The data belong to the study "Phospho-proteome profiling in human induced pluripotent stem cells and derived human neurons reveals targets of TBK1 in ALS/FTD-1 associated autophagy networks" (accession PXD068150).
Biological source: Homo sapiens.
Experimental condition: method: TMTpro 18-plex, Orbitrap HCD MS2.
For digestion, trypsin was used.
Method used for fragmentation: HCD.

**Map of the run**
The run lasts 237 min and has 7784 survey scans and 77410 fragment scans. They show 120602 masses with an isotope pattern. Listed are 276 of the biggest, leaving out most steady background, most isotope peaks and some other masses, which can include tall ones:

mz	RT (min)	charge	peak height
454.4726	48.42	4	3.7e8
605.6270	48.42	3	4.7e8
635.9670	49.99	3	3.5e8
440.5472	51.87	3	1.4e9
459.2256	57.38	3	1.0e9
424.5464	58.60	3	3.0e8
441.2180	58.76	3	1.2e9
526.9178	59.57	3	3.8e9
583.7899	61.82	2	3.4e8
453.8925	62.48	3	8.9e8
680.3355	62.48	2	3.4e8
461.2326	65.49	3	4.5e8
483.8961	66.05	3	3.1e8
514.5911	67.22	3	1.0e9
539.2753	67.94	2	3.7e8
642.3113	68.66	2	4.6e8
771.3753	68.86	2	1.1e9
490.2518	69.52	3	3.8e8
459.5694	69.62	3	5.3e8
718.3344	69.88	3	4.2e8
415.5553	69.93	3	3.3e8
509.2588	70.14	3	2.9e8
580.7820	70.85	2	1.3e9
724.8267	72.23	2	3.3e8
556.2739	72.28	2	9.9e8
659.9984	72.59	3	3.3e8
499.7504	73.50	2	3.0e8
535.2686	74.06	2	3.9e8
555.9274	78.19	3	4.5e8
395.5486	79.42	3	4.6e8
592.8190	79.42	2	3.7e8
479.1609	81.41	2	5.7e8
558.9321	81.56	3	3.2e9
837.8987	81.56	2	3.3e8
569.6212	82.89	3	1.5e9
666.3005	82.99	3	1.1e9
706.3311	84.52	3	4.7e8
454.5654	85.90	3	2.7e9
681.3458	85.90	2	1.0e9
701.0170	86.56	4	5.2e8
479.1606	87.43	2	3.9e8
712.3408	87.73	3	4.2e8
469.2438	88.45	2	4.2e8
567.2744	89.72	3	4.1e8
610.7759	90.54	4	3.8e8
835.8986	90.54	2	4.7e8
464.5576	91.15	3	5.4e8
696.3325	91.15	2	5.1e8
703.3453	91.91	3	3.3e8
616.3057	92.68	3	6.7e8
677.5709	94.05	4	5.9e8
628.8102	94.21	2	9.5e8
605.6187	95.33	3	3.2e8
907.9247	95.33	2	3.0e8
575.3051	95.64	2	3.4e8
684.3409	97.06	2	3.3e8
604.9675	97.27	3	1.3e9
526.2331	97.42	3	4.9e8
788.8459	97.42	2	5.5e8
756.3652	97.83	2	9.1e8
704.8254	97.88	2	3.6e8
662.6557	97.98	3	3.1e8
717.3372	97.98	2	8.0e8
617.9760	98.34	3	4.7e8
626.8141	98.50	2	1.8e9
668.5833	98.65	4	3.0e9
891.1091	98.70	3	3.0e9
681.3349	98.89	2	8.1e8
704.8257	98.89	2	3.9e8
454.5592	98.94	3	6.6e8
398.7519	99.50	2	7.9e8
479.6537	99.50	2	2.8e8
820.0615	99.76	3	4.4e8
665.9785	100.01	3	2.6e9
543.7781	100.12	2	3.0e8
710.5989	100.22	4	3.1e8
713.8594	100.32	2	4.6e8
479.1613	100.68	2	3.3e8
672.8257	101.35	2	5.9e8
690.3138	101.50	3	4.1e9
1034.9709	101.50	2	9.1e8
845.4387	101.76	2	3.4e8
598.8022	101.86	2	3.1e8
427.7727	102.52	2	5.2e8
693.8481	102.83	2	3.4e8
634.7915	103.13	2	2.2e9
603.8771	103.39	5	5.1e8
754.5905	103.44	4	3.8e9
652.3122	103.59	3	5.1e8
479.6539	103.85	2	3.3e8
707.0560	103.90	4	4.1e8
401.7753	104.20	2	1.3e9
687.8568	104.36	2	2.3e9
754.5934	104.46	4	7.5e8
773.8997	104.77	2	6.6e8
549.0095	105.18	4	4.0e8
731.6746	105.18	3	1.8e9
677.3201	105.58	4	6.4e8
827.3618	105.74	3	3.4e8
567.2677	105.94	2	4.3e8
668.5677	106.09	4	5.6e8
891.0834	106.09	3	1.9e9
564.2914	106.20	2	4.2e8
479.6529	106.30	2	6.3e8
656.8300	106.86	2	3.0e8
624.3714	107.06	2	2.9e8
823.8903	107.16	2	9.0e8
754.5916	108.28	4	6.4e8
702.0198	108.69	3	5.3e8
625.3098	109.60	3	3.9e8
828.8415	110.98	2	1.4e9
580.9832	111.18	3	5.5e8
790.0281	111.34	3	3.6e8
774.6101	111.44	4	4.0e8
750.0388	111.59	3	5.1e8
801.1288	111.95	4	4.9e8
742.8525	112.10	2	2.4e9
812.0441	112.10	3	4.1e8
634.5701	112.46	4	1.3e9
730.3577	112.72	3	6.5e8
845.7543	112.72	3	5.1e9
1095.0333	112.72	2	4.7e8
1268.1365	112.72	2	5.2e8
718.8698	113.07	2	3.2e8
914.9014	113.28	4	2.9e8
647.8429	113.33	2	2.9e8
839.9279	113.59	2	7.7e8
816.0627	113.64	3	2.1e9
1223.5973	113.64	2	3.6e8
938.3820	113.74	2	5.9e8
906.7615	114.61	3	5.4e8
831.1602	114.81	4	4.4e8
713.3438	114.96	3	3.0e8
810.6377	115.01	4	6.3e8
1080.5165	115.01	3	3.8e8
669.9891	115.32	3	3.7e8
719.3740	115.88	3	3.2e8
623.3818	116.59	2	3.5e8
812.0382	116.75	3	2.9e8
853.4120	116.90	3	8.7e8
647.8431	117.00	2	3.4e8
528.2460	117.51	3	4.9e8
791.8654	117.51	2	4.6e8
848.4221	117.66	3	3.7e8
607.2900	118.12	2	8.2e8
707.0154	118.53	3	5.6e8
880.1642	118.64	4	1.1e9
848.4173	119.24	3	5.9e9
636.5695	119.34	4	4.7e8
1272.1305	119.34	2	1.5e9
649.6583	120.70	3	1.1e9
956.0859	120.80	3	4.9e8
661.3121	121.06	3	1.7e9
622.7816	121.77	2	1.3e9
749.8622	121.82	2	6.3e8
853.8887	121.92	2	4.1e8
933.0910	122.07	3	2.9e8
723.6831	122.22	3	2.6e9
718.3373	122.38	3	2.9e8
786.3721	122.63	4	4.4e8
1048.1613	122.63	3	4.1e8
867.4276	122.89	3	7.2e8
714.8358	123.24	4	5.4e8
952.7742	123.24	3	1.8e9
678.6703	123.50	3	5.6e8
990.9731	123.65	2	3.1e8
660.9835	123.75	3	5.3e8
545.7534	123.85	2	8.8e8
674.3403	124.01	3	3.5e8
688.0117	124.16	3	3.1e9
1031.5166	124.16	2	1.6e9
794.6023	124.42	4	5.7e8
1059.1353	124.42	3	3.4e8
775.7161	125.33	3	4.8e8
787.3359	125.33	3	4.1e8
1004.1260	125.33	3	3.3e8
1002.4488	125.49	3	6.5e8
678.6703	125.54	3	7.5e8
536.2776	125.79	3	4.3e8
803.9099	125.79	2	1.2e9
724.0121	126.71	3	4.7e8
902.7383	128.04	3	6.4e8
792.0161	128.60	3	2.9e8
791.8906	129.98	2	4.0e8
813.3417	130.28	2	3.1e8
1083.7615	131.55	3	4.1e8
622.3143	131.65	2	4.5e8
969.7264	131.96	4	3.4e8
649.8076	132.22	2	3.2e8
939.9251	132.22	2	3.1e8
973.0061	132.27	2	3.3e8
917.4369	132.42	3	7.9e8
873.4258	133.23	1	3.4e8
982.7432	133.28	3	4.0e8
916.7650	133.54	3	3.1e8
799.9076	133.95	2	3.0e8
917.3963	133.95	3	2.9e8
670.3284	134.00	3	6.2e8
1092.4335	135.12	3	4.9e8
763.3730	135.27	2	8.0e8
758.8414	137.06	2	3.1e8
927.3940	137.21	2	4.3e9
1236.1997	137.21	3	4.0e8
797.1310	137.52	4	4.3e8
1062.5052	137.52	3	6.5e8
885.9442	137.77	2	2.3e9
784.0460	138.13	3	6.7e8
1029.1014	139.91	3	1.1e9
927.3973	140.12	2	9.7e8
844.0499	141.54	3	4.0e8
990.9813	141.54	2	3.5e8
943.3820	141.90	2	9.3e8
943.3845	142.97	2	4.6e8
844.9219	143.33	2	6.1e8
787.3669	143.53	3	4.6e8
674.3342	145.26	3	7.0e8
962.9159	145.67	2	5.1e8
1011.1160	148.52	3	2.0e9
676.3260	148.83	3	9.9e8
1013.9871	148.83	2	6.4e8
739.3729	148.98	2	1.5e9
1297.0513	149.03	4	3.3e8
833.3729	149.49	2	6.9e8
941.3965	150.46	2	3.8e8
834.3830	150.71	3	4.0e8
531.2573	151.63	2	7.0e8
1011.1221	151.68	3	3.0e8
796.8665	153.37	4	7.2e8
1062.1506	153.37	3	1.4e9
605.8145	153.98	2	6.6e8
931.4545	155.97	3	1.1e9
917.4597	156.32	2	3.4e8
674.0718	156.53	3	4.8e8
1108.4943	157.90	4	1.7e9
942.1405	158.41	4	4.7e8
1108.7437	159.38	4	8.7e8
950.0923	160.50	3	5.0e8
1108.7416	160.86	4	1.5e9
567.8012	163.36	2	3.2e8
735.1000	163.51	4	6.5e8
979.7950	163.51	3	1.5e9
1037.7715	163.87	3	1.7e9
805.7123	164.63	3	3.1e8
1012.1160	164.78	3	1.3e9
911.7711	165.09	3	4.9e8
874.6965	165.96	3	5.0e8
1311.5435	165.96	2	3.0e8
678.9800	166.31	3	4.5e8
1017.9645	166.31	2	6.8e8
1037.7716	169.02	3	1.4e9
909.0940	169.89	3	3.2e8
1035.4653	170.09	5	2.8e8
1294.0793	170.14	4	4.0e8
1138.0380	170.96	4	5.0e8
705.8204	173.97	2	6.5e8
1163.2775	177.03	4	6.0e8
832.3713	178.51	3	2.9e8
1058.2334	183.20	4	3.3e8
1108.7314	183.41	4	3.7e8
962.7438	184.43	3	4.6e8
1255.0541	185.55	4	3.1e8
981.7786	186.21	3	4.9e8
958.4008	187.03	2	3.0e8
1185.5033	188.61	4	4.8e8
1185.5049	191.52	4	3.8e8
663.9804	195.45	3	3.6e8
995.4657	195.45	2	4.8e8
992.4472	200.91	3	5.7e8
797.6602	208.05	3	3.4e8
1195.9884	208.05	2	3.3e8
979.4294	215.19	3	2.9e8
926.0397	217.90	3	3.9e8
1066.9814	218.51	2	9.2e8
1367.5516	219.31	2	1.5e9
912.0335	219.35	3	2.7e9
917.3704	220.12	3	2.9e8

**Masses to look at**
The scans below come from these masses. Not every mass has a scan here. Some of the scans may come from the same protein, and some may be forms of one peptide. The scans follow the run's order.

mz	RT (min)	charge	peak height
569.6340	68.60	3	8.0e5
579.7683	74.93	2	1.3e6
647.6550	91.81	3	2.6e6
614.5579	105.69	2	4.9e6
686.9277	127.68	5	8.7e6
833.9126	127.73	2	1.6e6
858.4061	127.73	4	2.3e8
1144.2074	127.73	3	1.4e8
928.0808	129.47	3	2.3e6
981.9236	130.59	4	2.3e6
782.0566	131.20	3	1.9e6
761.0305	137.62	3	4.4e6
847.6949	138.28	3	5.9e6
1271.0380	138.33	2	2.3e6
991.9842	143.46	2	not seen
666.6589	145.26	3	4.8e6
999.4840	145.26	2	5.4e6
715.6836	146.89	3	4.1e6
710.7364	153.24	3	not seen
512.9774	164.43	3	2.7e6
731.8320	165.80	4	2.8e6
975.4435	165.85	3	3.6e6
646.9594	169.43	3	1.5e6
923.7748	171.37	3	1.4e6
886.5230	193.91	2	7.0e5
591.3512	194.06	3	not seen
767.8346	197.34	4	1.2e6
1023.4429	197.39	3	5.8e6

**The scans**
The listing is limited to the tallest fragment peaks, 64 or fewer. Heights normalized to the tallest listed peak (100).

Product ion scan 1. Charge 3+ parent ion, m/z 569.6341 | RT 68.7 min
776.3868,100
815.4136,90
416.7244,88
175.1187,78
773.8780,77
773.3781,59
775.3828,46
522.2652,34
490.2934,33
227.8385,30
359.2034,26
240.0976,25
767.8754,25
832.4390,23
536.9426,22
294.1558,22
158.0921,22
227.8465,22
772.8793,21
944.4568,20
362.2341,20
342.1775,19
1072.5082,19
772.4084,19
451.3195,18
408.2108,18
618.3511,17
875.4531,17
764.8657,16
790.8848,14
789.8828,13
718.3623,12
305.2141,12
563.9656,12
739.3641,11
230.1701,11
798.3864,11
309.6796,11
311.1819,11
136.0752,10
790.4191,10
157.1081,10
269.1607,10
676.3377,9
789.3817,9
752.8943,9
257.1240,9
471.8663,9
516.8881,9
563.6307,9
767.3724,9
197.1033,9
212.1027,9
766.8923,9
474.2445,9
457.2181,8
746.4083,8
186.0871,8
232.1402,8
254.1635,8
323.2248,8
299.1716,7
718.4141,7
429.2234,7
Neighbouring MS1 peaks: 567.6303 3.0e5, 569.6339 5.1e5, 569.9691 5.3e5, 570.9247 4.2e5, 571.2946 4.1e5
What each peak is: y1 (175.1187); y3 (359.2034); y4 (522.2652); y7 (832.4390); y7 2+ (416.7244); b1 (362.2341); b2 (490.2934); b3 (618.3511); b4 (746.4083); b5 (875.4531); b11 2+ (766.8923); y1-H2O (157.1081); y1-NH3 (158.0921); y3-NH3 (342.1775); y6-NH3 (718.3623); y7-NH3 (815.4136); y7-NH3 2+ (408.2108); y8-NH3 (944.4568); y9-NH3 (1072.5082); a4 (718.4141); precursor-H2O 3+ (563.6307); internal QQ (257.1240); internal PGR (311.1819); internal PGRY (474.2445); imm. Y (136.0752); tag ion (305.2141); precursor-H2O 3+ iso1 (563.9656)
Best match: (+304.21)-GQQQEPGRYPSR
Match confidence: very strong
From: Bromodomain adjacent to zinc finger domain protein 1A (BAZ1A, Q9NRL2)

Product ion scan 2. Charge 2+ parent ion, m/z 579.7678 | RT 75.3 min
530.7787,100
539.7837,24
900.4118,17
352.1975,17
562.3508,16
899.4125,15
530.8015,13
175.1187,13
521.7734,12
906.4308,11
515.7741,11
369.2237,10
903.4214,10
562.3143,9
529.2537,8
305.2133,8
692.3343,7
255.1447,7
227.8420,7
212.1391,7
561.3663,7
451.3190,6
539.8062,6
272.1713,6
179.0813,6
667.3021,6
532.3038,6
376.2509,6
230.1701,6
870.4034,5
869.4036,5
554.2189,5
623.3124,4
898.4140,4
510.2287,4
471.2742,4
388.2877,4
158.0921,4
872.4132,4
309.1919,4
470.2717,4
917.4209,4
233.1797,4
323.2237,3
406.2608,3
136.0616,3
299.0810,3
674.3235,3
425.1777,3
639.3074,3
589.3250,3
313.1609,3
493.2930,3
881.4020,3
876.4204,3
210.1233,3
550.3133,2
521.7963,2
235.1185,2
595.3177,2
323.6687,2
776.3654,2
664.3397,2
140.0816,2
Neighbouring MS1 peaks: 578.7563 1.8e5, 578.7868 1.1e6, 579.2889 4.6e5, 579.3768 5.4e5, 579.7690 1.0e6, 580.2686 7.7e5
What each peak is: y1 (175.1187); y2 (272.1713); y3 (369.2237); y4 (529.2537); b1 (376.2509); y1-NH3 (158.0921); y2-NH3 (255.1447); y3-NH3 (352.1975); b3-H3PO4 (532.3038); b4-H3PO4 (692.3343); precursor-H3PO4 2+ (530.7787); tag ion (305.2133)
Best match: (+304.21)-ASS(+79.97)C(+57.02)PPR
Match confidence: moderate
Runners-up: (+304.21)-AS(+79.97)SC(+57.02)PPR (very weak)
Too few site-determining ions to place the modification firmly.
From: SUMO-interacting motif-containing protein 1 (SIMC1, Q8NDZ2)

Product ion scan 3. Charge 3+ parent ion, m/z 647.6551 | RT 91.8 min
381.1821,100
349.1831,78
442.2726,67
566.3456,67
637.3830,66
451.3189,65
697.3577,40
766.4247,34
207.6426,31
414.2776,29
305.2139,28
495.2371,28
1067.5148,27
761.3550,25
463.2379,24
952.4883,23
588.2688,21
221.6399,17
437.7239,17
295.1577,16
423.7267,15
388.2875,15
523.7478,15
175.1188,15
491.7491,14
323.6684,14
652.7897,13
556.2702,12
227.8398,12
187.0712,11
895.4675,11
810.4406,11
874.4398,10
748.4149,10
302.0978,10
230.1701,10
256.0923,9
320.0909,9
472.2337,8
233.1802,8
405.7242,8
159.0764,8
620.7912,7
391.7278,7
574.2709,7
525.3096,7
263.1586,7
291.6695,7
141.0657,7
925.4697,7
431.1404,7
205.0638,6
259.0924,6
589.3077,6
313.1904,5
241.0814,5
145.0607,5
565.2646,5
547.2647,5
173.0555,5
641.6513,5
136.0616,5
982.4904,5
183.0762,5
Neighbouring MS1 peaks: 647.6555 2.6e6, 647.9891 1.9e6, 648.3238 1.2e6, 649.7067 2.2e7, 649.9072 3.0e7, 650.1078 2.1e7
What each peak is: y1 (451.3189); y2 (566.3456); y3 (637.3830); y4 (766.4247); y5 (895.4675); y6 (952.4883); y7 (1067.5148); b1 (442.2726); b1 2+ (221.6399); b2 (589.3077); b2 2+ (295.1577); b3 2+ (323.6684); b4 (761.3550); b4 2+ (381.1821); b5 (874.4398); b5 2+ (437.7239); b6 2+ (495.2371); b7 2+ (523.7478); b8 2+ (588.2688); b9 2+ (652.7897); y4-H2O (748.4149); b2-CH4SO (525.3096); b4-CH4SO (697.3577); b5-CH4SO (810.4406); b6-CH4SO (925.4697); b7-CH4SO (982.4904); a1 (414.2776); precursor-H2O 3+ (641.6513); internal GD-CO (145.0607); internal GE-CO (159.0764); internal GD (173.0555); internal GE (187.0712); internal M(+15.99)G (205.0638); internal EE-H2O (241.0814); internal EE (259.0924); internal N(+0.98)GE (302.0978); internal M(+15.99)GD (320.0909); internal N(+0.98)GEE (431.1404); tag ion (305.2139)
Best match: (+304.21)-HM(+15.99)GDLN(+0.98)GEEADK(+304.21)
Match confidence: very strong
From: Midasin (MDN1, Q9NU22)

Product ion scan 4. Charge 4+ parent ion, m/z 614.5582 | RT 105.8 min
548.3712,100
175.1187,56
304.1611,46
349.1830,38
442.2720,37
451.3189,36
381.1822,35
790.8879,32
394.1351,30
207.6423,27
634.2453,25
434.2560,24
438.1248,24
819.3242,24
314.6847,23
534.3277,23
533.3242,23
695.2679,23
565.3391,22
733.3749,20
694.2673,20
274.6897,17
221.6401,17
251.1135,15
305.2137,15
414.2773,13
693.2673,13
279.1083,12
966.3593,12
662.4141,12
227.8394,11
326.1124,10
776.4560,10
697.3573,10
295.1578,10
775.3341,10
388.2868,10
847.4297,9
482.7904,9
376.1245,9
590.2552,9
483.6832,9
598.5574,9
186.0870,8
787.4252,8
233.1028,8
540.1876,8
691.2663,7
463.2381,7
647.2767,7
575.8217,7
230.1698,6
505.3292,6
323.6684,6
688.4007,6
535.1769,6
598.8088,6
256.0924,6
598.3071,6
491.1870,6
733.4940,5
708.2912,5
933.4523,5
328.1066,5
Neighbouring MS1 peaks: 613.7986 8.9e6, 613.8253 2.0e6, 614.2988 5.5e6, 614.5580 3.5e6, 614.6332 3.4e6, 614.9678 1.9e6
What each peak is: y1 (175.1187); y2 (304.1611); y5 2+ (482.7904); y7 2+ (575.8217); y10 2+ (733.3749); y11 2+ (790.8879); y12 2+ (847.4297); y14 2+ (933.4523); b1 (442.2720); b1 2+ (221.6401); b2 2+ (295.1578); b3 2+ (323.6684); b4 2+ (381.1822); b4-CH4SO (697.3573); a1 (414.2773); precursor-CH4SO 4+ (598.3071); tag ion (305.2137); precursor-CH4SO 4+ iso1 (598.5574); precursor-CH4SO 4+ iso2 (598.8088)
Best match: (+304.21)-HM(+15.99)GDLN(+0.98)GEEADK(+304.21)LDER at M+1
Match confidence: strong
From: Midasin (MDN1, Q9NU22)

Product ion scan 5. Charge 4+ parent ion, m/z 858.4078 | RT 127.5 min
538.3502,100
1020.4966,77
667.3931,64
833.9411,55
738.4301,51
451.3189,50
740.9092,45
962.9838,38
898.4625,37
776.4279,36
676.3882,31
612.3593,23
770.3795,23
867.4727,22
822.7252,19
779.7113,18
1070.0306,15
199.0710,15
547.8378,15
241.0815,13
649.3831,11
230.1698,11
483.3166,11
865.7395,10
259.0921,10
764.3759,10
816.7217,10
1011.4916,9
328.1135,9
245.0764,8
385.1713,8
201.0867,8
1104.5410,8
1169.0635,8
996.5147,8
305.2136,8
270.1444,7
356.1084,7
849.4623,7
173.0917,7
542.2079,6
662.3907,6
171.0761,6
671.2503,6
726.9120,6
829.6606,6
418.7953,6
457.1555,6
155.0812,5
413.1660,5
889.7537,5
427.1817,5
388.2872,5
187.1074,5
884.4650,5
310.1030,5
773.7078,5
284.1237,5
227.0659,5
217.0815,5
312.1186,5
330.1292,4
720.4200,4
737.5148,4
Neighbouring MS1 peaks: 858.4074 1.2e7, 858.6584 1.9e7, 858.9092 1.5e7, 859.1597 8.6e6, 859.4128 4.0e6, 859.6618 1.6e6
What each peak is: y1 (451.3189); y2 (538.3502); y3 (667.3931); y4 (738.4301); y5 (867.4727); y6 (996.5147); b1 (737.5148); b2 2+ (418.7953); b3 2+ (483.3166); b4 2+ (547.8378); b5 2+ (612.3593); b6 2+ (676.3882); b7 2+ (740.9092); b8 2+ (776.4279); b9 2+ (833.9411); b10 2+ (898.4625); b11 2+ (962.9838); b12 2+ (1020.4966); b13 2+ (1070.0306); y3-H2O (649.3831); y4-H2O (720.4200); y5-H2O (849.4623); b12-H2O 2+ (1011.4916); b14-H3PO4 2+ (1104.5410); b15-H3PO4 2+ (1169.0635); internal EA-CO (173.0917); internal ES-H2O (199.0710); internal EA (201.0867); internal ES (217.0815); internal DE-H2O (227.0659); internal EE-H2O (241.0815); internal DE (245.0764); internal EE (259.0921); internal EEA-H2O (312.1186); internal EEA (330.1292); tag ion (305.2136)
Best match: (+304.21)-K(+304.21)VEEEQEADEEDVS(+79.97)EEEAESK(+304.21)
Match confidence: very strong
From: Thioredoxin-related transmembrane protein 1 (TMX1, Q9H3N1)

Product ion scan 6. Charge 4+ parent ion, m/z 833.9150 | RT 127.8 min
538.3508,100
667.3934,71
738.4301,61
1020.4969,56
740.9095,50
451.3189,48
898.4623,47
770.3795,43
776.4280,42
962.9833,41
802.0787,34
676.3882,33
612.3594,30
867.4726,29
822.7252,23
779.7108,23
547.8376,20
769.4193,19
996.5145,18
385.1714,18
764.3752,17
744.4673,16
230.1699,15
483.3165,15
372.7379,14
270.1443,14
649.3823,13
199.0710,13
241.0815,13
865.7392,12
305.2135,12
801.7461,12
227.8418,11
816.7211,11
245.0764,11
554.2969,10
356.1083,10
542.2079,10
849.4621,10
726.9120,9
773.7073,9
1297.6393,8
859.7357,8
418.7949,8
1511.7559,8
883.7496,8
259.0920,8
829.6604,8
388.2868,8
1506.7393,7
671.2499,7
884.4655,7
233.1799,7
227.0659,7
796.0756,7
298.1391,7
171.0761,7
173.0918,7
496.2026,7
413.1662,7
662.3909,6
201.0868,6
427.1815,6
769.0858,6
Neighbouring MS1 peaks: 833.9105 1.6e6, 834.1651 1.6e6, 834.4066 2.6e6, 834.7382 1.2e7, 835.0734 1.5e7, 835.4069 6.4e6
Compared with scan 5, the neutral mass is about 97.97 Da lighter. Shared peaks include scan 5's b11 2+, b12 2+, y1, y2, y3, y4, y5 and y6.
What each peak is: y1 (451.3189); y2 (538.3508); y3 (667.3934); y4 (738.4301); y5 (867.4726); y6 (996.5145); b2 2+ (418.7949); b3 2+ (483.3165); b4 2+ (547.8376); b5 2+ (612.3594); b6 2+ (676.3882); b7 2+ (740.9095); b8 2+ (776.4280); b10 2+ (898.4623); b11 2+ (962.9833); b12 2+ (1020.4969); y3-H2O (649.3823); y5-H2O (849.4621); precursor-NH3 4+ (829.6604); internal S(-18.01)E-CO (171.0761); internal EA-CO (173.0918); internal S(-18.01)E (199.0710); internal EA (201.0868); internal DE-H2O (227.0659); internal EE-H2O (241.0815); internal DE (245.0764); internal EE (259.0920); internal VS(-18.01)E (298.1391); internal EDVS(-18.01) (413.1662); internal VS(-18.01)EE (427.1815); tag ion (305.2135)
Best match: (+304.21)-K(+304.21)VEEEQEADEEDVS(-18.01)EEEAESK(+304.21)
Match confidence: strong
From: Thioredoxin-related transmembrane protein 1 (TMX1, Q9H3N1)

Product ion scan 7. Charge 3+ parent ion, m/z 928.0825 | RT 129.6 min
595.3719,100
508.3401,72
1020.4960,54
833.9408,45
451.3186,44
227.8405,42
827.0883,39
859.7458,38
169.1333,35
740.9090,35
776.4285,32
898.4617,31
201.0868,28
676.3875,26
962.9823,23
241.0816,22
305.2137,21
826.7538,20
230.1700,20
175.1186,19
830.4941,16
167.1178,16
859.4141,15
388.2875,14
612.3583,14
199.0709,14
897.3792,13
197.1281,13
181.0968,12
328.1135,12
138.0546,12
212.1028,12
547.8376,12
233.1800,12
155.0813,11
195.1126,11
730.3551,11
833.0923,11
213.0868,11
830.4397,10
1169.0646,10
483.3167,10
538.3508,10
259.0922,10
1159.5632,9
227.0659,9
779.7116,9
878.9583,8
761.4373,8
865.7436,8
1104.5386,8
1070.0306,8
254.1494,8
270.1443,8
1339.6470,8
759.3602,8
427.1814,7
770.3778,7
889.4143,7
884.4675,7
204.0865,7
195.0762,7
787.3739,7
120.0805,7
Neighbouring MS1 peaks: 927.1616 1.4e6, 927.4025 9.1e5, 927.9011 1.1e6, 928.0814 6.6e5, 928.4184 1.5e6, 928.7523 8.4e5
Relative to scan 5, the neutral mass is about 648.38 Da lighter. The peaks in common include scan 5's b6 2+, b7 2+, b8 2+, b9 2+, b10 2+, b11 2+, b12 2+ and b13 2+.
What each peak is: b3 2+ (483.3167); b4 2+ (547.8376); b5 2+ (612.3583); b6 2+ (676.3875); b7 2+ (740.9090); b8 2+ (776.4285); b9 2+ (833.9408); b10 2+ (898.4617); b11 2+ (962.9823); b12 2+ (1020.4960); b13 2+ (1070.0306); y2-H2O (201.0868); b14-H3PO4 2+ (1104.5386); b15-H3PO4 2+ (1169.0646); tag ion (305.2137)
Best match: (+304.21)-K(+304.21)VEEEQEADEEDVS(+79.97)EEEA
Match confidence: very strong
From: Thioredoxin-related transmembrane protein 1 (TMX1, Q9H3N1)

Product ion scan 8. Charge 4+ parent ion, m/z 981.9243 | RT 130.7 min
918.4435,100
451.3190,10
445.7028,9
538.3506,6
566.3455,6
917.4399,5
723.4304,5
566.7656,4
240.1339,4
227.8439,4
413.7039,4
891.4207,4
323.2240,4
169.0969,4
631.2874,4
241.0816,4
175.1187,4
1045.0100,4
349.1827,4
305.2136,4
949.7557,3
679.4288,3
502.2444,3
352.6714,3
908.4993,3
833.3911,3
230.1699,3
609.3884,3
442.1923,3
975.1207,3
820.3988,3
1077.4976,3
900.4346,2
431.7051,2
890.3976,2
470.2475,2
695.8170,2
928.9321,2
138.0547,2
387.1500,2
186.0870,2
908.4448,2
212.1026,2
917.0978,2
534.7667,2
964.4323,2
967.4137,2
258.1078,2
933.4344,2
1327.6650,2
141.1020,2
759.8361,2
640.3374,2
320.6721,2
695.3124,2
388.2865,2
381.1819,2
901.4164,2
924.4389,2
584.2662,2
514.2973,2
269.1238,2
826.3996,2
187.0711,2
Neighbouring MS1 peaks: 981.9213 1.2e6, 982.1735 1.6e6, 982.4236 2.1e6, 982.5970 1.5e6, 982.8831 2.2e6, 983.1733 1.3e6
What each peak is: y1 (451.3190); y2 (566.3455); y3 (679.4288); y6 (908.4993); b3 2+ (352.6714); b4 2+ (381.1819); b5 (890.3976); b5 2+ (445.7028); b6 2+ (502.2444); b7 2+ (566.7656); b8 2+ (631.2874); b9 2+ (695.3124); b10 2+ (759.8361); b3-CH4SO (640.3374); b5-CH4SO (826.3996); tag ion (305.2136); b9 2+ iso1 (695.8170)
Best match: (+304.21)-M(+15.99)HDGELEEQEEDDEK(+304.21)S(+79.97)DS(+79.97)EGGDLDK(+304.21)
Match confidence: very strong
From: Midasin (MDN1, Q9NU22)

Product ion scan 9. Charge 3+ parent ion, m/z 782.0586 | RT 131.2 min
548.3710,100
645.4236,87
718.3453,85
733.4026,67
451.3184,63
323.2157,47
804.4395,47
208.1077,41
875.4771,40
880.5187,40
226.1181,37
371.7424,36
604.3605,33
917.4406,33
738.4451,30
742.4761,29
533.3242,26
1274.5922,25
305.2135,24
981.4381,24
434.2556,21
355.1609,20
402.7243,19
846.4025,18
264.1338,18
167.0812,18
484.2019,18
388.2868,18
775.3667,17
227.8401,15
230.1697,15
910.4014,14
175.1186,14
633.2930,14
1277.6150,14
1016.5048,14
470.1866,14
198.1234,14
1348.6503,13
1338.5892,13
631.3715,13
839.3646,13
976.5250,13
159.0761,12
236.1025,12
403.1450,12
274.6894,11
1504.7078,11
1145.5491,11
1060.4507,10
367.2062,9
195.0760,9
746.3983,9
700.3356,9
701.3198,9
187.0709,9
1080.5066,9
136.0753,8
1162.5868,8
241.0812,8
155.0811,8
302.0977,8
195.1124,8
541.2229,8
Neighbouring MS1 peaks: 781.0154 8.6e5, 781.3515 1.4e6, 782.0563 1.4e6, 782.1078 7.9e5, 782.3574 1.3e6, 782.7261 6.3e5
What each peak is: y1 (451.3184); y2 (548.3710); y2 2+ (274.6894); y3 (645.4236); y3 2+ (323.2157); y4 (742.4761); y4 2+ (371.7424); b1 (434.2556); b2 (533.3242); b3 (604.3605); b4 (733.4026); b5 (804.4395); b6 (875.4771); b7 (976.5250); b9 (1162.5868); b10 (1277.6150); b11 (1348.6503); b13-H3PO4 (1504.7078); internal TG (159.0761); internal GE (187.0709); internal PP (195.1124); internal GED (302.0977); internal TGED (403.1450); tag ion (305.2135)
Best match: (+304.21)-EVAEAATGEDASS(+79.97)PPPK(+304.21)
Match confidence: strong
Runners-up: (+304.21)-EVAEAATGEDAS(+79.97)SPPPK(+304.21) (very weak)
Too few site-determining ions to place the modification firmly.
From: Synaptic vesicle membrane protein VAT-1 homolog (VAT1, Q99536)

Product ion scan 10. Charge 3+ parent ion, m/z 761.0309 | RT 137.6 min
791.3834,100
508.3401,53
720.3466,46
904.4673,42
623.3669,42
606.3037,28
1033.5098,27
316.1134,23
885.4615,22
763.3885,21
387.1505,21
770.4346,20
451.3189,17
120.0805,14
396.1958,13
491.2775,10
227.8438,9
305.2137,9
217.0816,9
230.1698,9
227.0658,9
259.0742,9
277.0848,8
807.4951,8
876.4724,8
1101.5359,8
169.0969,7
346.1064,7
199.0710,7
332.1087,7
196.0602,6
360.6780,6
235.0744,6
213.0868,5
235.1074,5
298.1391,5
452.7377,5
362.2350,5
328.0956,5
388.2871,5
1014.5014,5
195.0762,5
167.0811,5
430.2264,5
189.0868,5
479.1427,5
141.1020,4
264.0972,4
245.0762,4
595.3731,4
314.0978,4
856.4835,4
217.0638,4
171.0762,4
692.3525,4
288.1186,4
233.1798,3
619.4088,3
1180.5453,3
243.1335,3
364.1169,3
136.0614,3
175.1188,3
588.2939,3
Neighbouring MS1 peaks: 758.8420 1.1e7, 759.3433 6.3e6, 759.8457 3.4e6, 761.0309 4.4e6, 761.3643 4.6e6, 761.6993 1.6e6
What each peak is: y1 (451.3189); y2 (508.3401); y3 (623.3669); y4 (770.4346); y5 (885.4615); y6 (1014.5014); y7 (1101.5359); b1 (362.2350); b2 (491.2775); b3 (606.3037); b4 (720.3466); b5 (791.3834); b6 (904.4673); b7 (1033.5098); b8 (1180.5453); b3-H2O (588.2939); a4 (692.3525); a5 (763.3885); a6 (876.4724); internal SE-CO (189.0868); internal SE-H2O (199.0710); internal M(+15.99)S-H2O (217.0638); internal SE (217.0816); internal ED-H2O (227.0658); internal M(+15.99)S (235.0744); internal IE (243.1335); internal ED (245.0762); internal EM(+15.99)-H2O (259.0742); internal EM(+15.99) (277.0848); internal SED-H2O (314.0978); internal SED (332.1087); internal EM(+15.99)S-H2O (346.1064); internal EM(+15.99)S (364.1169); internal M(+15.99)SED (479.1427); imm. F (120.0805); tag ion (305.2137)
Best match: (+304.21)-GEDNAIEM(+15.99)SEDFDGK(+304.21)
Match confidence: very strong
From: Midasin (MDN1, Q9NU22)

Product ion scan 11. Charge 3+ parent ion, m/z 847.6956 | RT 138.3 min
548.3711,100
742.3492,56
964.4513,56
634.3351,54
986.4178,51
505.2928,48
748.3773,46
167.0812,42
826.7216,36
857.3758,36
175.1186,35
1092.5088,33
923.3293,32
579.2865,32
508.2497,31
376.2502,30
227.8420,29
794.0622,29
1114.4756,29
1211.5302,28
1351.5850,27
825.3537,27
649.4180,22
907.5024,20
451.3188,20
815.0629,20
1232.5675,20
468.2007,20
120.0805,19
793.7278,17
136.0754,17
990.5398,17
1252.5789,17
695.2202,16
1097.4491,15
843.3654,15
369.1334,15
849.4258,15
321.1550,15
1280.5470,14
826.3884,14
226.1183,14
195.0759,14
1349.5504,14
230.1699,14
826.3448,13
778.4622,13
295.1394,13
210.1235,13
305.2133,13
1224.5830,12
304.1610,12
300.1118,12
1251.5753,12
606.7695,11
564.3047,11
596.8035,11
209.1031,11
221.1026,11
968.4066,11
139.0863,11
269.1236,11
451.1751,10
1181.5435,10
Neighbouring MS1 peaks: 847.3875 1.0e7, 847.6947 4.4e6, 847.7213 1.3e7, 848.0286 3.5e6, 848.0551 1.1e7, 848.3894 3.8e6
What each peak is: y1 (175.1186); y2 (304.1610); y3 2+ (226.1183); y4 (508.2497); y5 (579.2865); y6 (742.3492); y7 (857.3758); y8 (986.4178); y9 (1114.4756); y10 (1211.5302); b1 (376.2502); b2 (505.2928); b3 (634.3351); b4 (748.3773); b5 (849.4258); b6 (964.4513); b7 (1092.5088); y8-H2O (968.4066); y9-NH3 (1097.4491); y11-H3PO4 (1280.5470); y12-H3PO4 (1351.5850); b9-H3PO4 (1232.5675); imm. F (120.0805); imm. Y (136.0754); tag ion (305.2133)
Best match: (+304.21)-AEENTDQAS(+79.97)PQEDYAGFER
Match confidence: very strong
From: Midasin (MDN1, Q9NU22)

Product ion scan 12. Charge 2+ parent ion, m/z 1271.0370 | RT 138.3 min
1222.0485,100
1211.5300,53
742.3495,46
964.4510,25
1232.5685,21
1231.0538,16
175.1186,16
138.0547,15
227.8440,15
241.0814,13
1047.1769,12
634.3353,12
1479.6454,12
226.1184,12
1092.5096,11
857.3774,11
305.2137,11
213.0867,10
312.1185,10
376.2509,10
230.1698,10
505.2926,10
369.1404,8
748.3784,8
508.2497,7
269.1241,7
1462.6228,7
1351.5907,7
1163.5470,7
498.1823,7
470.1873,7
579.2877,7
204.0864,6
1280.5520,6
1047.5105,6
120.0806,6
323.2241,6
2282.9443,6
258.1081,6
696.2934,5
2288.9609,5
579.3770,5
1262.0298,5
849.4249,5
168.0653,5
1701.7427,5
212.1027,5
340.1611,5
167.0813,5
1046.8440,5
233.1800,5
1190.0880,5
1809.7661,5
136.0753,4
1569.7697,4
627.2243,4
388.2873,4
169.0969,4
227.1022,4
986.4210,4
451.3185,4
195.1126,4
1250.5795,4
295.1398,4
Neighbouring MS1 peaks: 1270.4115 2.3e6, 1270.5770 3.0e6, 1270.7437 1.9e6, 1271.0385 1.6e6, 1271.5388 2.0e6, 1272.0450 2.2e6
The same neutral mass as scan 11, at another charge and at about the same time. The peaks in common include that scan's b7, y1, y4, y5, y6, y7, y8 and y10.
What each peak is: y1 (175.1186); y4 (508.2497); y5 (579.2877); y6 (742.3495); y7 (857.3774); y8 (986.4210); y10 (1211.5300); b1 (376.2509); b2 (505.2926); b3 (634.3353); b4 (748.3784); b5 (849.4249); b6 (964.4510); b7 (1092.5096); b8 (1163.5470); y11-H3PO4 (1280.5520); y12-H3PO4 (1351.5907); y13-H3PO4 (1479.6454); y16-H3PO4 (1809.7661); b9-H3PO4 (1232.5685); b13-H3PO4 (1701.7427); precursor-H3PO4 2+ (1222.0485); precursor-H2O 2+ (1262.0298); internal PQ (226.1184); internal QE (258.1081); internal PQED (470.1873); imm. F (120.0806); imm. Y (136.0753); tag ion (305.2137)
Best match: (+304.21)-AEENTDQAS(+79.97)PQEDYAGFER
Match confidence: very strong
From: Midasin (MDN1, Q9NU22)

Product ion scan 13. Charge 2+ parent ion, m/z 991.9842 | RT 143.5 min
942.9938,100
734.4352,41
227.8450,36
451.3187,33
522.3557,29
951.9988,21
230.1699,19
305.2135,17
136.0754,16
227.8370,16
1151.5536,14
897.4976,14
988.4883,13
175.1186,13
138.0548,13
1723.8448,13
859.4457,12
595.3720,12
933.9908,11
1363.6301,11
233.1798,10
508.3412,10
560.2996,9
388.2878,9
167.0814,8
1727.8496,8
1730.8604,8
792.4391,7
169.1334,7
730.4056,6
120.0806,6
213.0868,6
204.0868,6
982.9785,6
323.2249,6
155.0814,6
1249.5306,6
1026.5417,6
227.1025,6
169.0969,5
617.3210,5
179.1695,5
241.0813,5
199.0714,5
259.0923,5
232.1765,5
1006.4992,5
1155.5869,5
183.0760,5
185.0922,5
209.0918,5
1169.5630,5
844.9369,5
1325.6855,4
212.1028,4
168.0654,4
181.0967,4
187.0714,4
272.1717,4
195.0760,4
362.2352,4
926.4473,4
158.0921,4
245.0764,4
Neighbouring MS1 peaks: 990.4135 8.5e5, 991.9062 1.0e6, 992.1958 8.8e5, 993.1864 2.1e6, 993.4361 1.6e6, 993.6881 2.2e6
What each peak is: y1 (451.3187); y2 (522.3557); y4 (734.4352); y5 (897.4976); y6 (1026.5417); y7 (1155.5869); y9 (1325.6855); b1 (362.2352); b8 (1249.5306); b3-H3PO4 (560.2996); b4-H3PO4 (617.3210); b5-H3PO4 (730.4056); b6-H3PO4 (859.4457); b7-H3PO4 (988.4883); b8-H3PO4 (1151.5536); b10-H3PO4 (1363.6301); precursor-H3PO4 2+ (942.9938); precursor-H2O 2+ (982.9785); internal PD-CO (185.0922); internal DA (187.0714); internal PD (213.0868); internal EE-H2O (241.0813); internal EE (259.0923); imm. Y (136.0754); tag ion (305.2135)
Best match: (+304.21)-GES(+79.97)GLEEYPDAK(+304.21)
Match confidence: very strong
From: Uncharacterized protein KIAA0232 (KIAA0232, Q92628)

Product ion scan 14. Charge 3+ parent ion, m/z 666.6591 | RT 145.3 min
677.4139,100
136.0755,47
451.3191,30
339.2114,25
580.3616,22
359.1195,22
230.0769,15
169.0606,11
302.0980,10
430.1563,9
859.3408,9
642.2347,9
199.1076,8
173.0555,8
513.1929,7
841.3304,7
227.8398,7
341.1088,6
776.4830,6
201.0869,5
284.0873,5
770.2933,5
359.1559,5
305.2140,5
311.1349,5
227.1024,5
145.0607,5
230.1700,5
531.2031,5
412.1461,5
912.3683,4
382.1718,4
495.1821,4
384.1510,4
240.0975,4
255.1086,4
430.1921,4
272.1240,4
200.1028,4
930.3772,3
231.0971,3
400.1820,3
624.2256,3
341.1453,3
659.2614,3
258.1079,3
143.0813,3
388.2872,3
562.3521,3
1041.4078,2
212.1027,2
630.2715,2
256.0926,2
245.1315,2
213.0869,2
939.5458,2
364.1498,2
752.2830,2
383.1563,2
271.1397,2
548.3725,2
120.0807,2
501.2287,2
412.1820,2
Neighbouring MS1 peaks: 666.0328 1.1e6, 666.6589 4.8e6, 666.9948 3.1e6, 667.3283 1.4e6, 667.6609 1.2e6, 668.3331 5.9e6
What each peak is: y1 (451.3191); y2 (580.3616); y3 (677.4139); y3 2+ (339.2114); y4 (776.4830); y5 (939.5458); b3 (302.0980); b4 (359.1195); b5 (430.1563); b6 (531.2031); b9 (859.3408); b10 (930.3772); y2-H2O (562.3521); b2-H2O (169.0606); b3-H2O (284.0873); b4-H2O (341.1088); b5-H2O (412.1461); b6-H2O (513.1929); b7-H2O (642.2347); b8-H2O (770.2933); b9-H2O (841.3304); b10-H2O (912.3683); b11-H2O (1041.4078); internal AA (143.0813); internal GD-CO (145.0607); internal GD (173.0555); internal PE-CO (199.1076); internal QA (200.1028); internal AE (201.0869); internal TE-H2O (213.0869); internal PE (227.1024); internal GDG (230.0769); internal TE (231.0971); internal EQ-H2O (240.0975); internal EQ (258.1079); internal QAA (271.1397); internal AAE (272.1240); internal TEQ-H2O (341.1453); internal TEQ (359.1559); internal AEY (364.1498); internal EQAA (400.1820); internal ATEQ (430.1921); imm. Y (136.0755); tag ion (305.2140)
Best match: (+42.01)-SGDGATEQAAEYVPEK(+304.21)
Match confidence: very strong
From: Cleavage stimulation factor subunit 3 (CSTF3, Q12996)

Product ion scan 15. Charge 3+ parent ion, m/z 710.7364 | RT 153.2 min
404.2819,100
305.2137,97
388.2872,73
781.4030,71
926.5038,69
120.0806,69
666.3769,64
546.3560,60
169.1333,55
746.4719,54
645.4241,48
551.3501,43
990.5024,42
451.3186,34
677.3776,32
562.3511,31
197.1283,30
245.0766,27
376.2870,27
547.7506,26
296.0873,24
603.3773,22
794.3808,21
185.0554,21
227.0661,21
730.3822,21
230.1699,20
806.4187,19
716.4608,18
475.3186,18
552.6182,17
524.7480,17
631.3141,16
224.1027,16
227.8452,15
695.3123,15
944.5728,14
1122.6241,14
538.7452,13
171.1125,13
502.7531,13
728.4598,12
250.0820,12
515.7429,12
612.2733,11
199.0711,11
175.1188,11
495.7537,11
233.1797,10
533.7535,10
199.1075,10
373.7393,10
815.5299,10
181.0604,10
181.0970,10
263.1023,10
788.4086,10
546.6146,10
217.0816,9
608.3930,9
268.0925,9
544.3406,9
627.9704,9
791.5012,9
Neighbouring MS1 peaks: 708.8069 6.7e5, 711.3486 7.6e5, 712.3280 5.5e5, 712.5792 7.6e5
What each peak is: y1 (175.1188); y6 (695.3123); y7 (794.3808); y9 (990.5024); y9 2+ (495.7537); b2 (475.3186); b3 (546.3560); b4 (645.4241); b5 (746.4719); b7 (944.5728); y6-CH4SO (631.3141); y7-CH4SO (730.3822); y9-CH4SO (926.5038); y11-CH4SO (1122.6241); b5-H2O (728.4598); tag ion (305.2137)
Best match: (+304.21)-GLAVTPTPVPVVGSQM(+15.99)TR
Match confidence: very strong
From: Splicing factor U2AF 65 kDa subunit (U2AF2, P26368)

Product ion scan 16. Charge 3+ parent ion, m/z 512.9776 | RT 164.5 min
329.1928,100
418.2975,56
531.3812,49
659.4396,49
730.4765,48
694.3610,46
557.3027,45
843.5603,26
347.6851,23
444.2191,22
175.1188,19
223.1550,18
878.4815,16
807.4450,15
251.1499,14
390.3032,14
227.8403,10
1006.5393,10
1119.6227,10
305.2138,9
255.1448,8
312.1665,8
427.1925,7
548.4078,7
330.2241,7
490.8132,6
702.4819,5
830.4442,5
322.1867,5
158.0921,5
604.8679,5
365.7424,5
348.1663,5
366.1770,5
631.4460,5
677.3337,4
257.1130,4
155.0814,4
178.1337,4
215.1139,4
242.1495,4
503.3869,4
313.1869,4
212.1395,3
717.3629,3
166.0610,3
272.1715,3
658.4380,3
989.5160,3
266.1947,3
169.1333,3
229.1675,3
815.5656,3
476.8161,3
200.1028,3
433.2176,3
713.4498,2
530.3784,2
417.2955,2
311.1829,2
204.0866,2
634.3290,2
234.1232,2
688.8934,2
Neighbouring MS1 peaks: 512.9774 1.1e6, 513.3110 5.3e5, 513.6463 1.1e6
What each peak is: y1 (175.1188); y2 (272.1715); y3 (329.1928); y4 (444.2191); y5 (557.3027); y6 (694.3610); y6 2+ (347.6851); y7 (807.4450); y8 (878.4815); y9 (1006.5393); y10 (1119.6227); b1 (418.2975); b2 (531.3812); b3 (659.4396); b4 (730.4765); b5 (843.5603); b6 2+ (490.8132); b8 2+ (604.8679); y1-NH3 (158.0921); y2-NH3 (255.1448); y3-H2O (311.1829); y3-NH3 (312.1665); y4-NH3 (427.1925); y6-NH3 (677.3337); y9-NH3 (989.5160); b4-NH3 (713.4498); a1 (390.3032); a2 (503.3869); a3 (631.4460); a4 (702.4819); a5 (815.5656); internal GP (155.0814); internal QA (200.1028); internal LH-CO (223.1550); internal LQ (242.1495); internal LH (251.1499); internal LQA (313.1869); internal ALH (322.1867); internal HID (366.1770); tag ion (305.2138)
Best match: (+304.21)-LLQALHIDGPR
Match confidence: very strong
From: Midasin (MDN1, Q9NU22)

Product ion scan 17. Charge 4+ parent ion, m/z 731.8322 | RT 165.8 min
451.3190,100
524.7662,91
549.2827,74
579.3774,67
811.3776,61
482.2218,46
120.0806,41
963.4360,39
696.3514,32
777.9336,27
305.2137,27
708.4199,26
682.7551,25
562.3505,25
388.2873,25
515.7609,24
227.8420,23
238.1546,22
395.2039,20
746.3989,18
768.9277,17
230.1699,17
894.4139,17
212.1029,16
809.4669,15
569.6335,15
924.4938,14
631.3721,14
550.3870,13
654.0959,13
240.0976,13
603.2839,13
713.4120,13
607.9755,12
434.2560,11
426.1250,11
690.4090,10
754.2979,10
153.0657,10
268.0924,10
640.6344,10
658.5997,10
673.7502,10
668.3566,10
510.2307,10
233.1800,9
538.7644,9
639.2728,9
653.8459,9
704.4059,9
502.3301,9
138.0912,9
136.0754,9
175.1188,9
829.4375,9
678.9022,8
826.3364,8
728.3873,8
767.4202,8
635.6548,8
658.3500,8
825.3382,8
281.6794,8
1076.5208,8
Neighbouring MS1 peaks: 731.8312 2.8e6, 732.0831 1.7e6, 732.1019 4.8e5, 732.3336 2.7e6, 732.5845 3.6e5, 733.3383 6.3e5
What each peak is: y1 (451.3190); y2 (579.3774); y3 (708.4199); y4 (809.4669); y5 (924.4938); y6 2+ (678.9022); b1 (434.2560); b2 (549.2827); b3 (696.3514); b4 (811.3776); y2-NH3 (562.3505); y2-NH3 2+ (281.6794); y3-H2O (690.4090); y7-H3PO4 2+ (713.4120); y8-H3PO4 2+ (777.9336); b5-H3PO4 (894.4139); a3 (668.3566); imm. F (120.0806); tag ion (305.2137)
Best match: (+304.21)-EDFDT(+79.97)S(+79.97)IES(+79.97)K(+304.21)DTEQK(+304.21)
Match confidence: strong
From: Bromodomain adjacent to zinc finger domain protein 1A (BAZ1A, Q9NRL2)

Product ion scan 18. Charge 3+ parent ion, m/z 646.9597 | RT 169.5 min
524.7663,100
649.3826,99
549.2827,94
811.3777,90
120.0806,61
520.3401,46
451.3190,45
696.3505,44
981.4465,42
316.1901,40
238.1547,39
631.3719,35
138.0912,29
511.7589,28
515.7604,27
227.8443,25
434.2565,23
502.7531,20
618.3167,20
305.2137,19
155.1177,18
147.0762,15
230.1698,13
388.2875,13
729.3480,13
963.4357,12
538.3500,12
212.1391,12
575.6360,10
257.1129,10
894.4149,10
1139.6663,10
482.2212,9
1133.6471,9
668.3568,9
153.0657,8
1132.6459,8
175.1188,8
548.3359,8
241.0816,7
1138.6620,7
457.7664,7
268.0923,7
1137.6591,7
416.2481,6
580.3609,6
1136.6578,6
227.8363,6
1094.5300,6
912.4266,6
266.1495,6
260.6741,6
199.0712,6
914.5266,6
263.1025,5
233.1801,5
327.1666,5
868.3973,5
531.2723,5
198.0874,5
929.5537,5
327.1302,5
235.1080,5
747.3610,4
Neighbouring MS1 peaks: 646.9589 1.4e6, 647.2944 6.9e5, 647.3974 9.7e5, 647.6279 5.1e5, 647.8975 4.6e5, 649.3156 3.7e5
Compared with scan 17, the neutral mass is about 985.44 Da lighter. Recurring here: scan 17's b1, b2, b3, b4 and y1.
What each peak is: y1 (451.3190); y2 (618.3167); y3 (747.3610); b1 (434.2565); b2 (549.2827); b3 (696.3505); b4 (811.3777); b5 (912.4266); y2-H3PO4 (520.3401); y2-H3PO4 2+ (260.6741); y3-H3PO4 (649.3826); y3-H2O (729.3480); y6-H3PO4 2+ (515.7604); b2-H2O (531.2723); b5-H2O (894.4149); b6-H3PO4 (981.4465); b7-H3PO4 (1094.5300); a3 (668.3568); internal DF-CO (235.1080); internal DF (263.1025); imm. F (120.0806); tag ion (305.2137)
Best match: (+304.21)-EDFDTS(+79.97)IES(+79.97)K(+304.21)
Match confidence: strong
From: Bromodomain adjacent to zinc finger domain protein 1A (BAZ1A, Q9NRL2)

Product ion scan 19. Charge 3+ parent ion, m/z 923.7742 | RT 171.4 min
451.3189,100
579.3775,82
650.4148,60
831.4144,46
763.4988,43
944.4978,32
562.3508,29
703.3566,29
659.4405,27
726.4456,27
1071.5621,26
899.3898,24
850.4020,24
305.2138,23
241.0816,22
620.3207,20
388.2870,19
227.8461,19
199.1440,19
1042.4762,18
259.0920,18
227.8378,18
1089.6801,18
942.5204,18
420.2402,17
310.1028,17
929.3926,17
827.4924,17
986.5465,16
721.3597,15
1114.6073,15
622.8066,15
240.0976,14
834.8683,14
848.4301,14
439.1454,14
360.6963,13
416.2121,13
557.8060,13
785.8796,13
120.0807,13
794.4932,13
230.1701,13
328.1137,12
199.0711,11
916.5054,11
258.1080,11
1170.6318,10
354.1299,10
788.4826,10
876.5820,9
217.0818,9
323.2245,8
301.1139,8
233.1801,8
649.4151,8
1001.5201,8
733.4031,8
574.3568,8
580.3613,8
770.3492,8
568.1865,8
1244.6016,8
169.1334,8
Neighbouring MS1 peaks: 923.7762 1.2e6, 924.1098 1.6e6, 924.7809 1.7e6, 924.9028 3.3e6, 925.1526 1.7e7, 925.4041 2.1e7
What each peak is: y1 (451.3189); y2 (579.3775); y3 (726.4456); y4 (827.4924); y5 (942.5204); y6 (1071.5621); y7 (1170.6318); b1 (420.2402); b5 (929.3926); b6 (1042.4762); y2-NH3 (562.3508); b4-H3PO4 (703.3566); b5-H3PO4 (831.4144); b6-H3PO4 (944.4978); b7-H3PO4 (1001.5201); b9-H3PO4 (1244.6016); internal DT-H2O (199.0711); internal DT (217.0818); internal EQ-H2O (240.0976); internal EE-H2O (241.0816); internal EQ (258.1080); internal EE (259.0920); internal GNE (301.1139); imm. F (120.0807); tag ion (305.2138)
Best match: (+304.21)-DVS(+79.97)DQIGNEEQVEDTFQK(+304.21)
Match confidence: very strong
From: Midasin (MDN1, Q9NU22)

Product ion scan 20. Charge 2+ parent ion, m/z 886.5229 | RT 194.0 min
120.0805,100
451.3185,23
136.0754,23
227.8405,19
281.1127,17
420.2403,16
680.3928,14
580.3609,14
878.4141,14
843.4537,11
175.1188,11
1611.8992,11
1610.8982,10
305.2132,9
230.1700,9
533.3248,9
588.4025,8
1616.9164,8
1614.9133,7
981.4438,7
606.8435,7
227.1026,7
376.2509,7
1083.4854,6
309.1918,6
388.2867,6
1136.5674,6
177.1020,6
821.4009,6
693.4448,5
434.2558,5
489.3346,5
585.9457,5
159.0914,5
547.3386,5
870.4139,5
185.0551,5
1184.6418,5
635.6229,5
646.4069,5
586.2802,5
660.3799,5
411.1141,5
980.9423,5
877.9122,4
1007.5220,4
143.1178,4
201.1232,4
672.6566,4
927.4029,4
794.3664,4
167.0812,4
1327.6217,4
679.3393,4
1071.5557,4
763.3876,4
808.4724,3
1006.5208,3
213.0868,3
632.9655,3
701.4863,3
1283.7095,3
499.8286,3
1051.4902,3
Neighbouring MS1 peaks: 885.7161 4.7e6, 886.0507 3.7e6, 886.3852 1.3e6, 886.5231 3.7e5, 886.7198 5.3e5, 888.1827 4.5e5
What each peak is: y1 (175.1188); y5 (660.3799); y9 (1071.5557); y10 (1184.6418); y11 (1283.7095); b1 (376.2509); b2 (489.3346); b3 (588.4025); b4 (701.4863); imm. W (159.0914); tag ion (305.2132)
Best match: (+304.21)-ALVLANPEVSLWR
Match confidence: strong
From: Midasin (MDN1, Q9NU22)

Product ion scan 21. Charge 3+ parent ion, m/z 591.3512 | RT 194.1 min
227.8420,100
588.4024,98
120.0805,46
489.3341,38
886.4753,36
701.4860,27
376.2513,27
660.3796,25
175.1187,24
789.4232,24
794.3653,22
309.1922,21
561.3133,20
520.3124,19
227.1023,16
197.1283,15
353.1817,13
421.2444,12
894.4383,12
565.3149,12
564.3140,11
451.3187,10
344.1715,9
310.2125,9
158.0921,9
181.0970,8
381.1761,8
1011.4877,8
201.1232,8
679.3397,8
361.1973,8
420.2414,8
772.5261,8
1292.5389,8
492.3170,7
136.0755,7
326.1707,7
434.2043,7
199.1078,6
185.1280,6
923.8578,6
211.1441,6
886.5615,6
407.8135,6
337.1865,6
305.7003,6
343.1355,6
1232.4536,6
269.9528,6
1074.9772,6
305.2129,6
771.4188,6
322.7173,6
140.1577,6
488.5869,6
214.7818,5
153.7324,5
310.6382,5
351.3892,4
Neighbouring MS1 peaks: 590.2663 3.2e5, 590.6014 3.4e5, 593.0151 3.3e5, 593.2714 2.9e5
Same neutral mass as scan 20, at another charge and at about the same time. The peaks in common include that scan's b1, b2, b3, b4, y1 and y5.
What each peak is: y1 (175.1187); y2 (361.1973); y4 (561.3133); y5 (660.3796); y6 (789.4232); y7 (886.4753); b1 (376.2513); b2 (489.3341); b3 (588.4024); b4 (701.4860); b5 (772.5261); b6 (886.5615); y1-NH3 (158.0921); y2-NH3 (344.1715); y6-H2O (771.4188); internal LA (185.1280); internal PE-CO (199.1078); internal SL (201.1232); internal PE (227.1023); internal PEV (326.1707); tag ion (305.2129)
Best match: (+304.21)-ALVLANPEVSLWR
Match confidence: very strong
From: Midasin (MDN1, Q9NU22)

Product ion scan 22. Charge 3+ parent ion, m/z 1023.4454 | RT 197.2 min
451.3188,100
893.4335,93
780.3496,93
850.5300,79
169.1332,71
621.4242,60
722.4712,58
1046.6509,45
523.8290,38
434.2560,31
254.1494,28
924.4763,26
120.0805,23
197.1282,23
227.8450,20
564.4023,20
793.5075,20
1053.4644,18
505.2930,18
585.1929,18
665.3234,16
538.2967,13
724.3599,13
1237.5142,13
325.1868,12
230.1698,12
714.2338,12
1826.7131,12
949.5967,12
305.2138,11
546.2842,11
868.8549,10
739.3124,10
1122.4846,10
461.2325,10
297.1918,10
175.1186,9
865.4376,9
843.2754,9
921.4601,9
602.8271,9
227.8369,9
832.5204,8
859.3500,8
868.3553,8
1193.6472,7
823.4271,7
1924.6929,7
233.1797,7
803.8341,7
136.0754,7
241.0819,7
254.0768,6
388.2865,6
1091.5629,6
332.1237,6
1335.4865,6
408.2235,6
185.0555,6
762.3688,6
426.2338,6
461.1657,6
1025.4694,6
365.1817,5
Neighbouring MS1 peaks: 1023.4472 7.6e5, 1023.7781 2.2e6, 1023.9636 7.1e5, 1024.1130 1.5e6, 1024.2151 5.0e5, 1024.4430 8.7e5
What each peak is: y1 (451.3188); y2 (564.4023); y3 (621.4242); y4 (722.4712); y5 (793.5075); y6 (850.5300); y7 (949.5967); y8 (1046.6509); y8 2+ (523.8290); b1 (434.2560); b2 (505.2930); b3 (665.3234); b4 (780.3496); b5 (893.4335); b6 (1053.4644); b8 (1335.4865); y6-H2O (832.5204); b7-H3PO4 (1122.4846); b8-H3PO4 (1237.5142); b13-H3PO4 (1924.6929); a5 (865.4376); a6 (1025.4694); internal PV-CO (169.1332); internal PV (197.1282); internal PVG (254.1494); internal PVGA (325.1868); internal PVGAT (426.2338); imm. F (120.0805); tag ion (305.2138)
Best match: (+304.21)-EAC(+57.02)DLC(+57.02)S(+79.97)DFS(+79.97)DEEPVGATGIK(+304.21)
Match confidence: very strong
From: DNA excision repair protein ERCC-6-like 2 (ERCC6L2, Q5T890)

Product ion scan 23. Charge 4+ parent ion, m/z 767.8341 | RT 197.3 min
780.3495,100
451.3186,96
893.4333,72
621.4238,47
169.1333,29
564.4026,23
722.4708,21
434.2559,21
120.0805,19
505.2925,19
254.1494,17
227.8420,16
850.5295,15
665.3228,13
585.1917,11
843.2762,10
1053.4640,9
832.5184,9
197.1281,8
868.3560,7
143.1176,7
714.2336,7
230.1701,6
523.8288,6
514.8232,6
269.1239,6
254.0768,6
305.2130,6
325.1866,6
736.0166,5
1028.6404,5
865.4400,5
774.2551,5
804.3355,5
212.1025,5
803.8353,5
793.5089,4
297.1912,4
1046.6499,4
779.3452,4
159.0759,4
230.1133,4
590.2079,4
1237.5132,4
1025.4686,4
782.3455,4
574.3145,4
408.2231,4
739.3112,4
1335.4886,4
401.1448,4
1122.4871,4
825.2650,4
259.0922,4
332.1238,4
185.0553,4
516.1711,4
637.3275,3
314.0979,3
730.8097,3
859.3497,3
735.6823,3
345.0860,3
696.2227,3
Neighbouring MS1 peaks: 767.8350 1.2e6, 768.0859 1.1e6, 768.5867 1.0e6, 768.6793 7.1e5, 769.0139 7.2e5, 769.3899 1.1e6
The same neutral mass as scan 22, at another charge and at about the same time. Shared peaks include that scan's y1, y2, y3, y4, y5, y6, y8 and y8 2+.
What each peak is: y1 (451.3186); y2 (564.4026); y3 (621.4238); y4 (722.4708); y5 (793.5089); y6 (850.5295); y8 (1046.6499); y8 2+ (523.8288); b1 (434.2559); b2 (505.2925); b3 (665.3228); b4 (780.3495); b5 (893.4333); b6 (1053.4640); b8 (1335.4886); y6-H2O (832.5184); y8-H2O (1028.6404); y8-H2O 2+ (514.8232); b7-H3PO4 (1122.4871); b8-H3PO4 (1237.5132); a3 (637.3275); a5 (865.4400); a6 (1025.4686); internal TG (159.0759); internal PV-CO (169.1333); internal PV (197.1281); internal GAT-H2O (212.1025); internal GAT (230.1133); internal PVG (254.1494); internal EE (259.0922); internal PVGA (325.1866); imm. F (120.0805); tag ion (305.2130)
Best match: (+304.21)-EAC(+57.02)DLC(+57.02)S(+79.97)DFS(+79.97)DEEPVGATGIK(+304.21)
Match confidence: very strong
From: DNA excision repair protein ERCC-6-like 2 (ERCC6L2, Q5T890)

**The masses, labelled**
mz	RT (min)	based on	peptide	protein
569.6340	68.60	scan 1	(+304.21)-GQQQEPGRYPSR	BAZ1A
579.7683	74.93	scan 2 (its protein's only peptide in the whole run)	(+304.21)-ASS(+79.97)C(+57.02)PPR (site uncertain)	SIMC1 (rests on one peptide)
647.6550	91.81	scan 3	(+304.21)-HM(+15.99)GDLN(+0.98)GEEADK(+304.21)	MDN1
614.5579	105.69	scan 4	(+304.21)-HM(+15.99)GDLN(+0.98)GEEADK(+304.21)LDER at M+1	MDN1
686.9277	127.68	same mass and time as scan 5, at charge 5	(+304.21)-K(+304.21)VEEEQEADEEDVS(+79.97)EEEAESK(+304.21)	TMX1
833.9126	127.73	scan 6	(+304.21)-K(+304.21)VEEEQEADEEDVS(-18.01)EEEAESK(+304.21)	TMX1
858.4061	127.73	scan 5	(+304.21)-K(+304.21)VEEEQEADEEDVS(+79.97)EEEAESK(+304.21)	TMX1
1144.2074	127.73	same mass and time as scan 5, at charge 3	(+304.21)-K(+304.21)VEEEQEADEEDVS(+79.97)EEEAESK(+304.21)	TMX1
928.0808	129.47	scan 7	(+304.21)-K(+304.21)VEEEQEADEEDVS(+79.97)EEEA	TMX1
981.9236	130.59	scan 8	(+304.21)-M(+15.99)HDGELEEQEEDDEK(+304.21)S(+79.97)DS(+79.97)EGGDLDK(+304.21)	MDN1
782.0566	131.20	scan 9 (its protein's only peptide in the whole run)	(+304.21)-EVAEAATGEDASS(+79.97)PPPK(+304.21) (site uncertain)	VAT1 (rests on one peptide)
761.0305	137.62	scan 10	(+304.21)-GEDNAIEM(+15.99)SEDFDGK(+304.21)	MDN1
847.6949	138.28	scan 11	(+304.21)-AEENTDQAS(+79.97)PQEDYAGFER	MDN1
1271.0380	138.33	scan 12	(+304.21)-AEENTDQAS(+79.97)PQEDYAGFER	MDN1
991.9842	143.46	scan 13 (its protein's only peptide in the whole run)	(+304.21)-GES(+79.97)GLEEYPDAK(+304.21)	KIAA0232 (rests on one peptide)
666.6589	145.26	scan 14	(+42.01)-SGDGATEQAAEYVPEK(+304.21)	CSTF3
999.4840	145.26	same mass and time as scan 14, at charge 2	(+42.01)-SGDGATEQAAEYVPEK(+304.21)	CSTF3
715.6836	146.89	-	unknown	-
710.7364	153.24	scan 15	(+304.21)-GLAVTPTPVPVVGSQM(+15.99)TR	U2AF2
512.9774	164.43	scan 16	(+304.21)-LLQALHIDGPR	MDN1
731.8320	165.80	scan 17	(+304.21)-EDFDT(+79.97)S(+79.97)IES(+79.97)K(+304.21)DTEQK(+304.21)	BAZ1A
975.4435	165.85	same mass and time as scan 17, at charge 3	(+304.21)-EDFDT(+79.97)S(+79.97)IES(+79.97)K(+304.21)DTEQK(+304.21)	BAZ1A
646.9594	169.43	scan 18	(+304.21)-EDFDTS(+79.97)IES(+79.97)K(+304.21)	BAZ1A
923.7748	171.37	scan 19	(+304.21)-DVS(+79.97)DQIGNEEQVEDTFQK(+304.21)	MDN1
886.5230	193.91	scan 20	(+304.21)-ALVLANPEVSLWR	MDN1
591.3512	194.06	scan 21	(+304.21)-ALVLANPEVSLWR	MDN1
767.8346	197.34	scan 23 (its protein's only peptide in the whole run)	(+304.21)-EAC(+57.02)DLC(+57.02)S(+79.97)DFS(+79.97)DEEPVGATGIK(+304.21)	ERCC6L2 (rests on one peptide)
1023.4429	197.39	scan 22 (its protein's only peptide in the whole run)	(+304.21)-EAC(+57.02)DLC(+57.02)S(+79.97)DFS(+79.97)DEEPVGATGIK(+304.21)	ERCC6L2 (rests on one peptide)

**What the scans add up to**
- Scans 1, 17 and 18: 3 peptides of Bromodomain adjacent to zinc finger domain protein 1A (BAZ1A, Q9NRL2). These scans cover residues 709-723 and 1286-1297 of its 1556 residues.
- Scans 3, 4, 8, 10, 11, 12, 16, 19, 20 and 21: 8 peptides of Midasin (MDN1, Q9NU22). These scans cover residues 234-246, 3350-3360, 4530-4548, 4688-4705 and 4722-4777 of its 5596 residues.
- Scans 5, 6 and 7: 2 peptides of Thioredoxin-related transmembrane protein 1 (TMX1, Q9H3N1). These scans cover residues 234-254 of its 280 residues.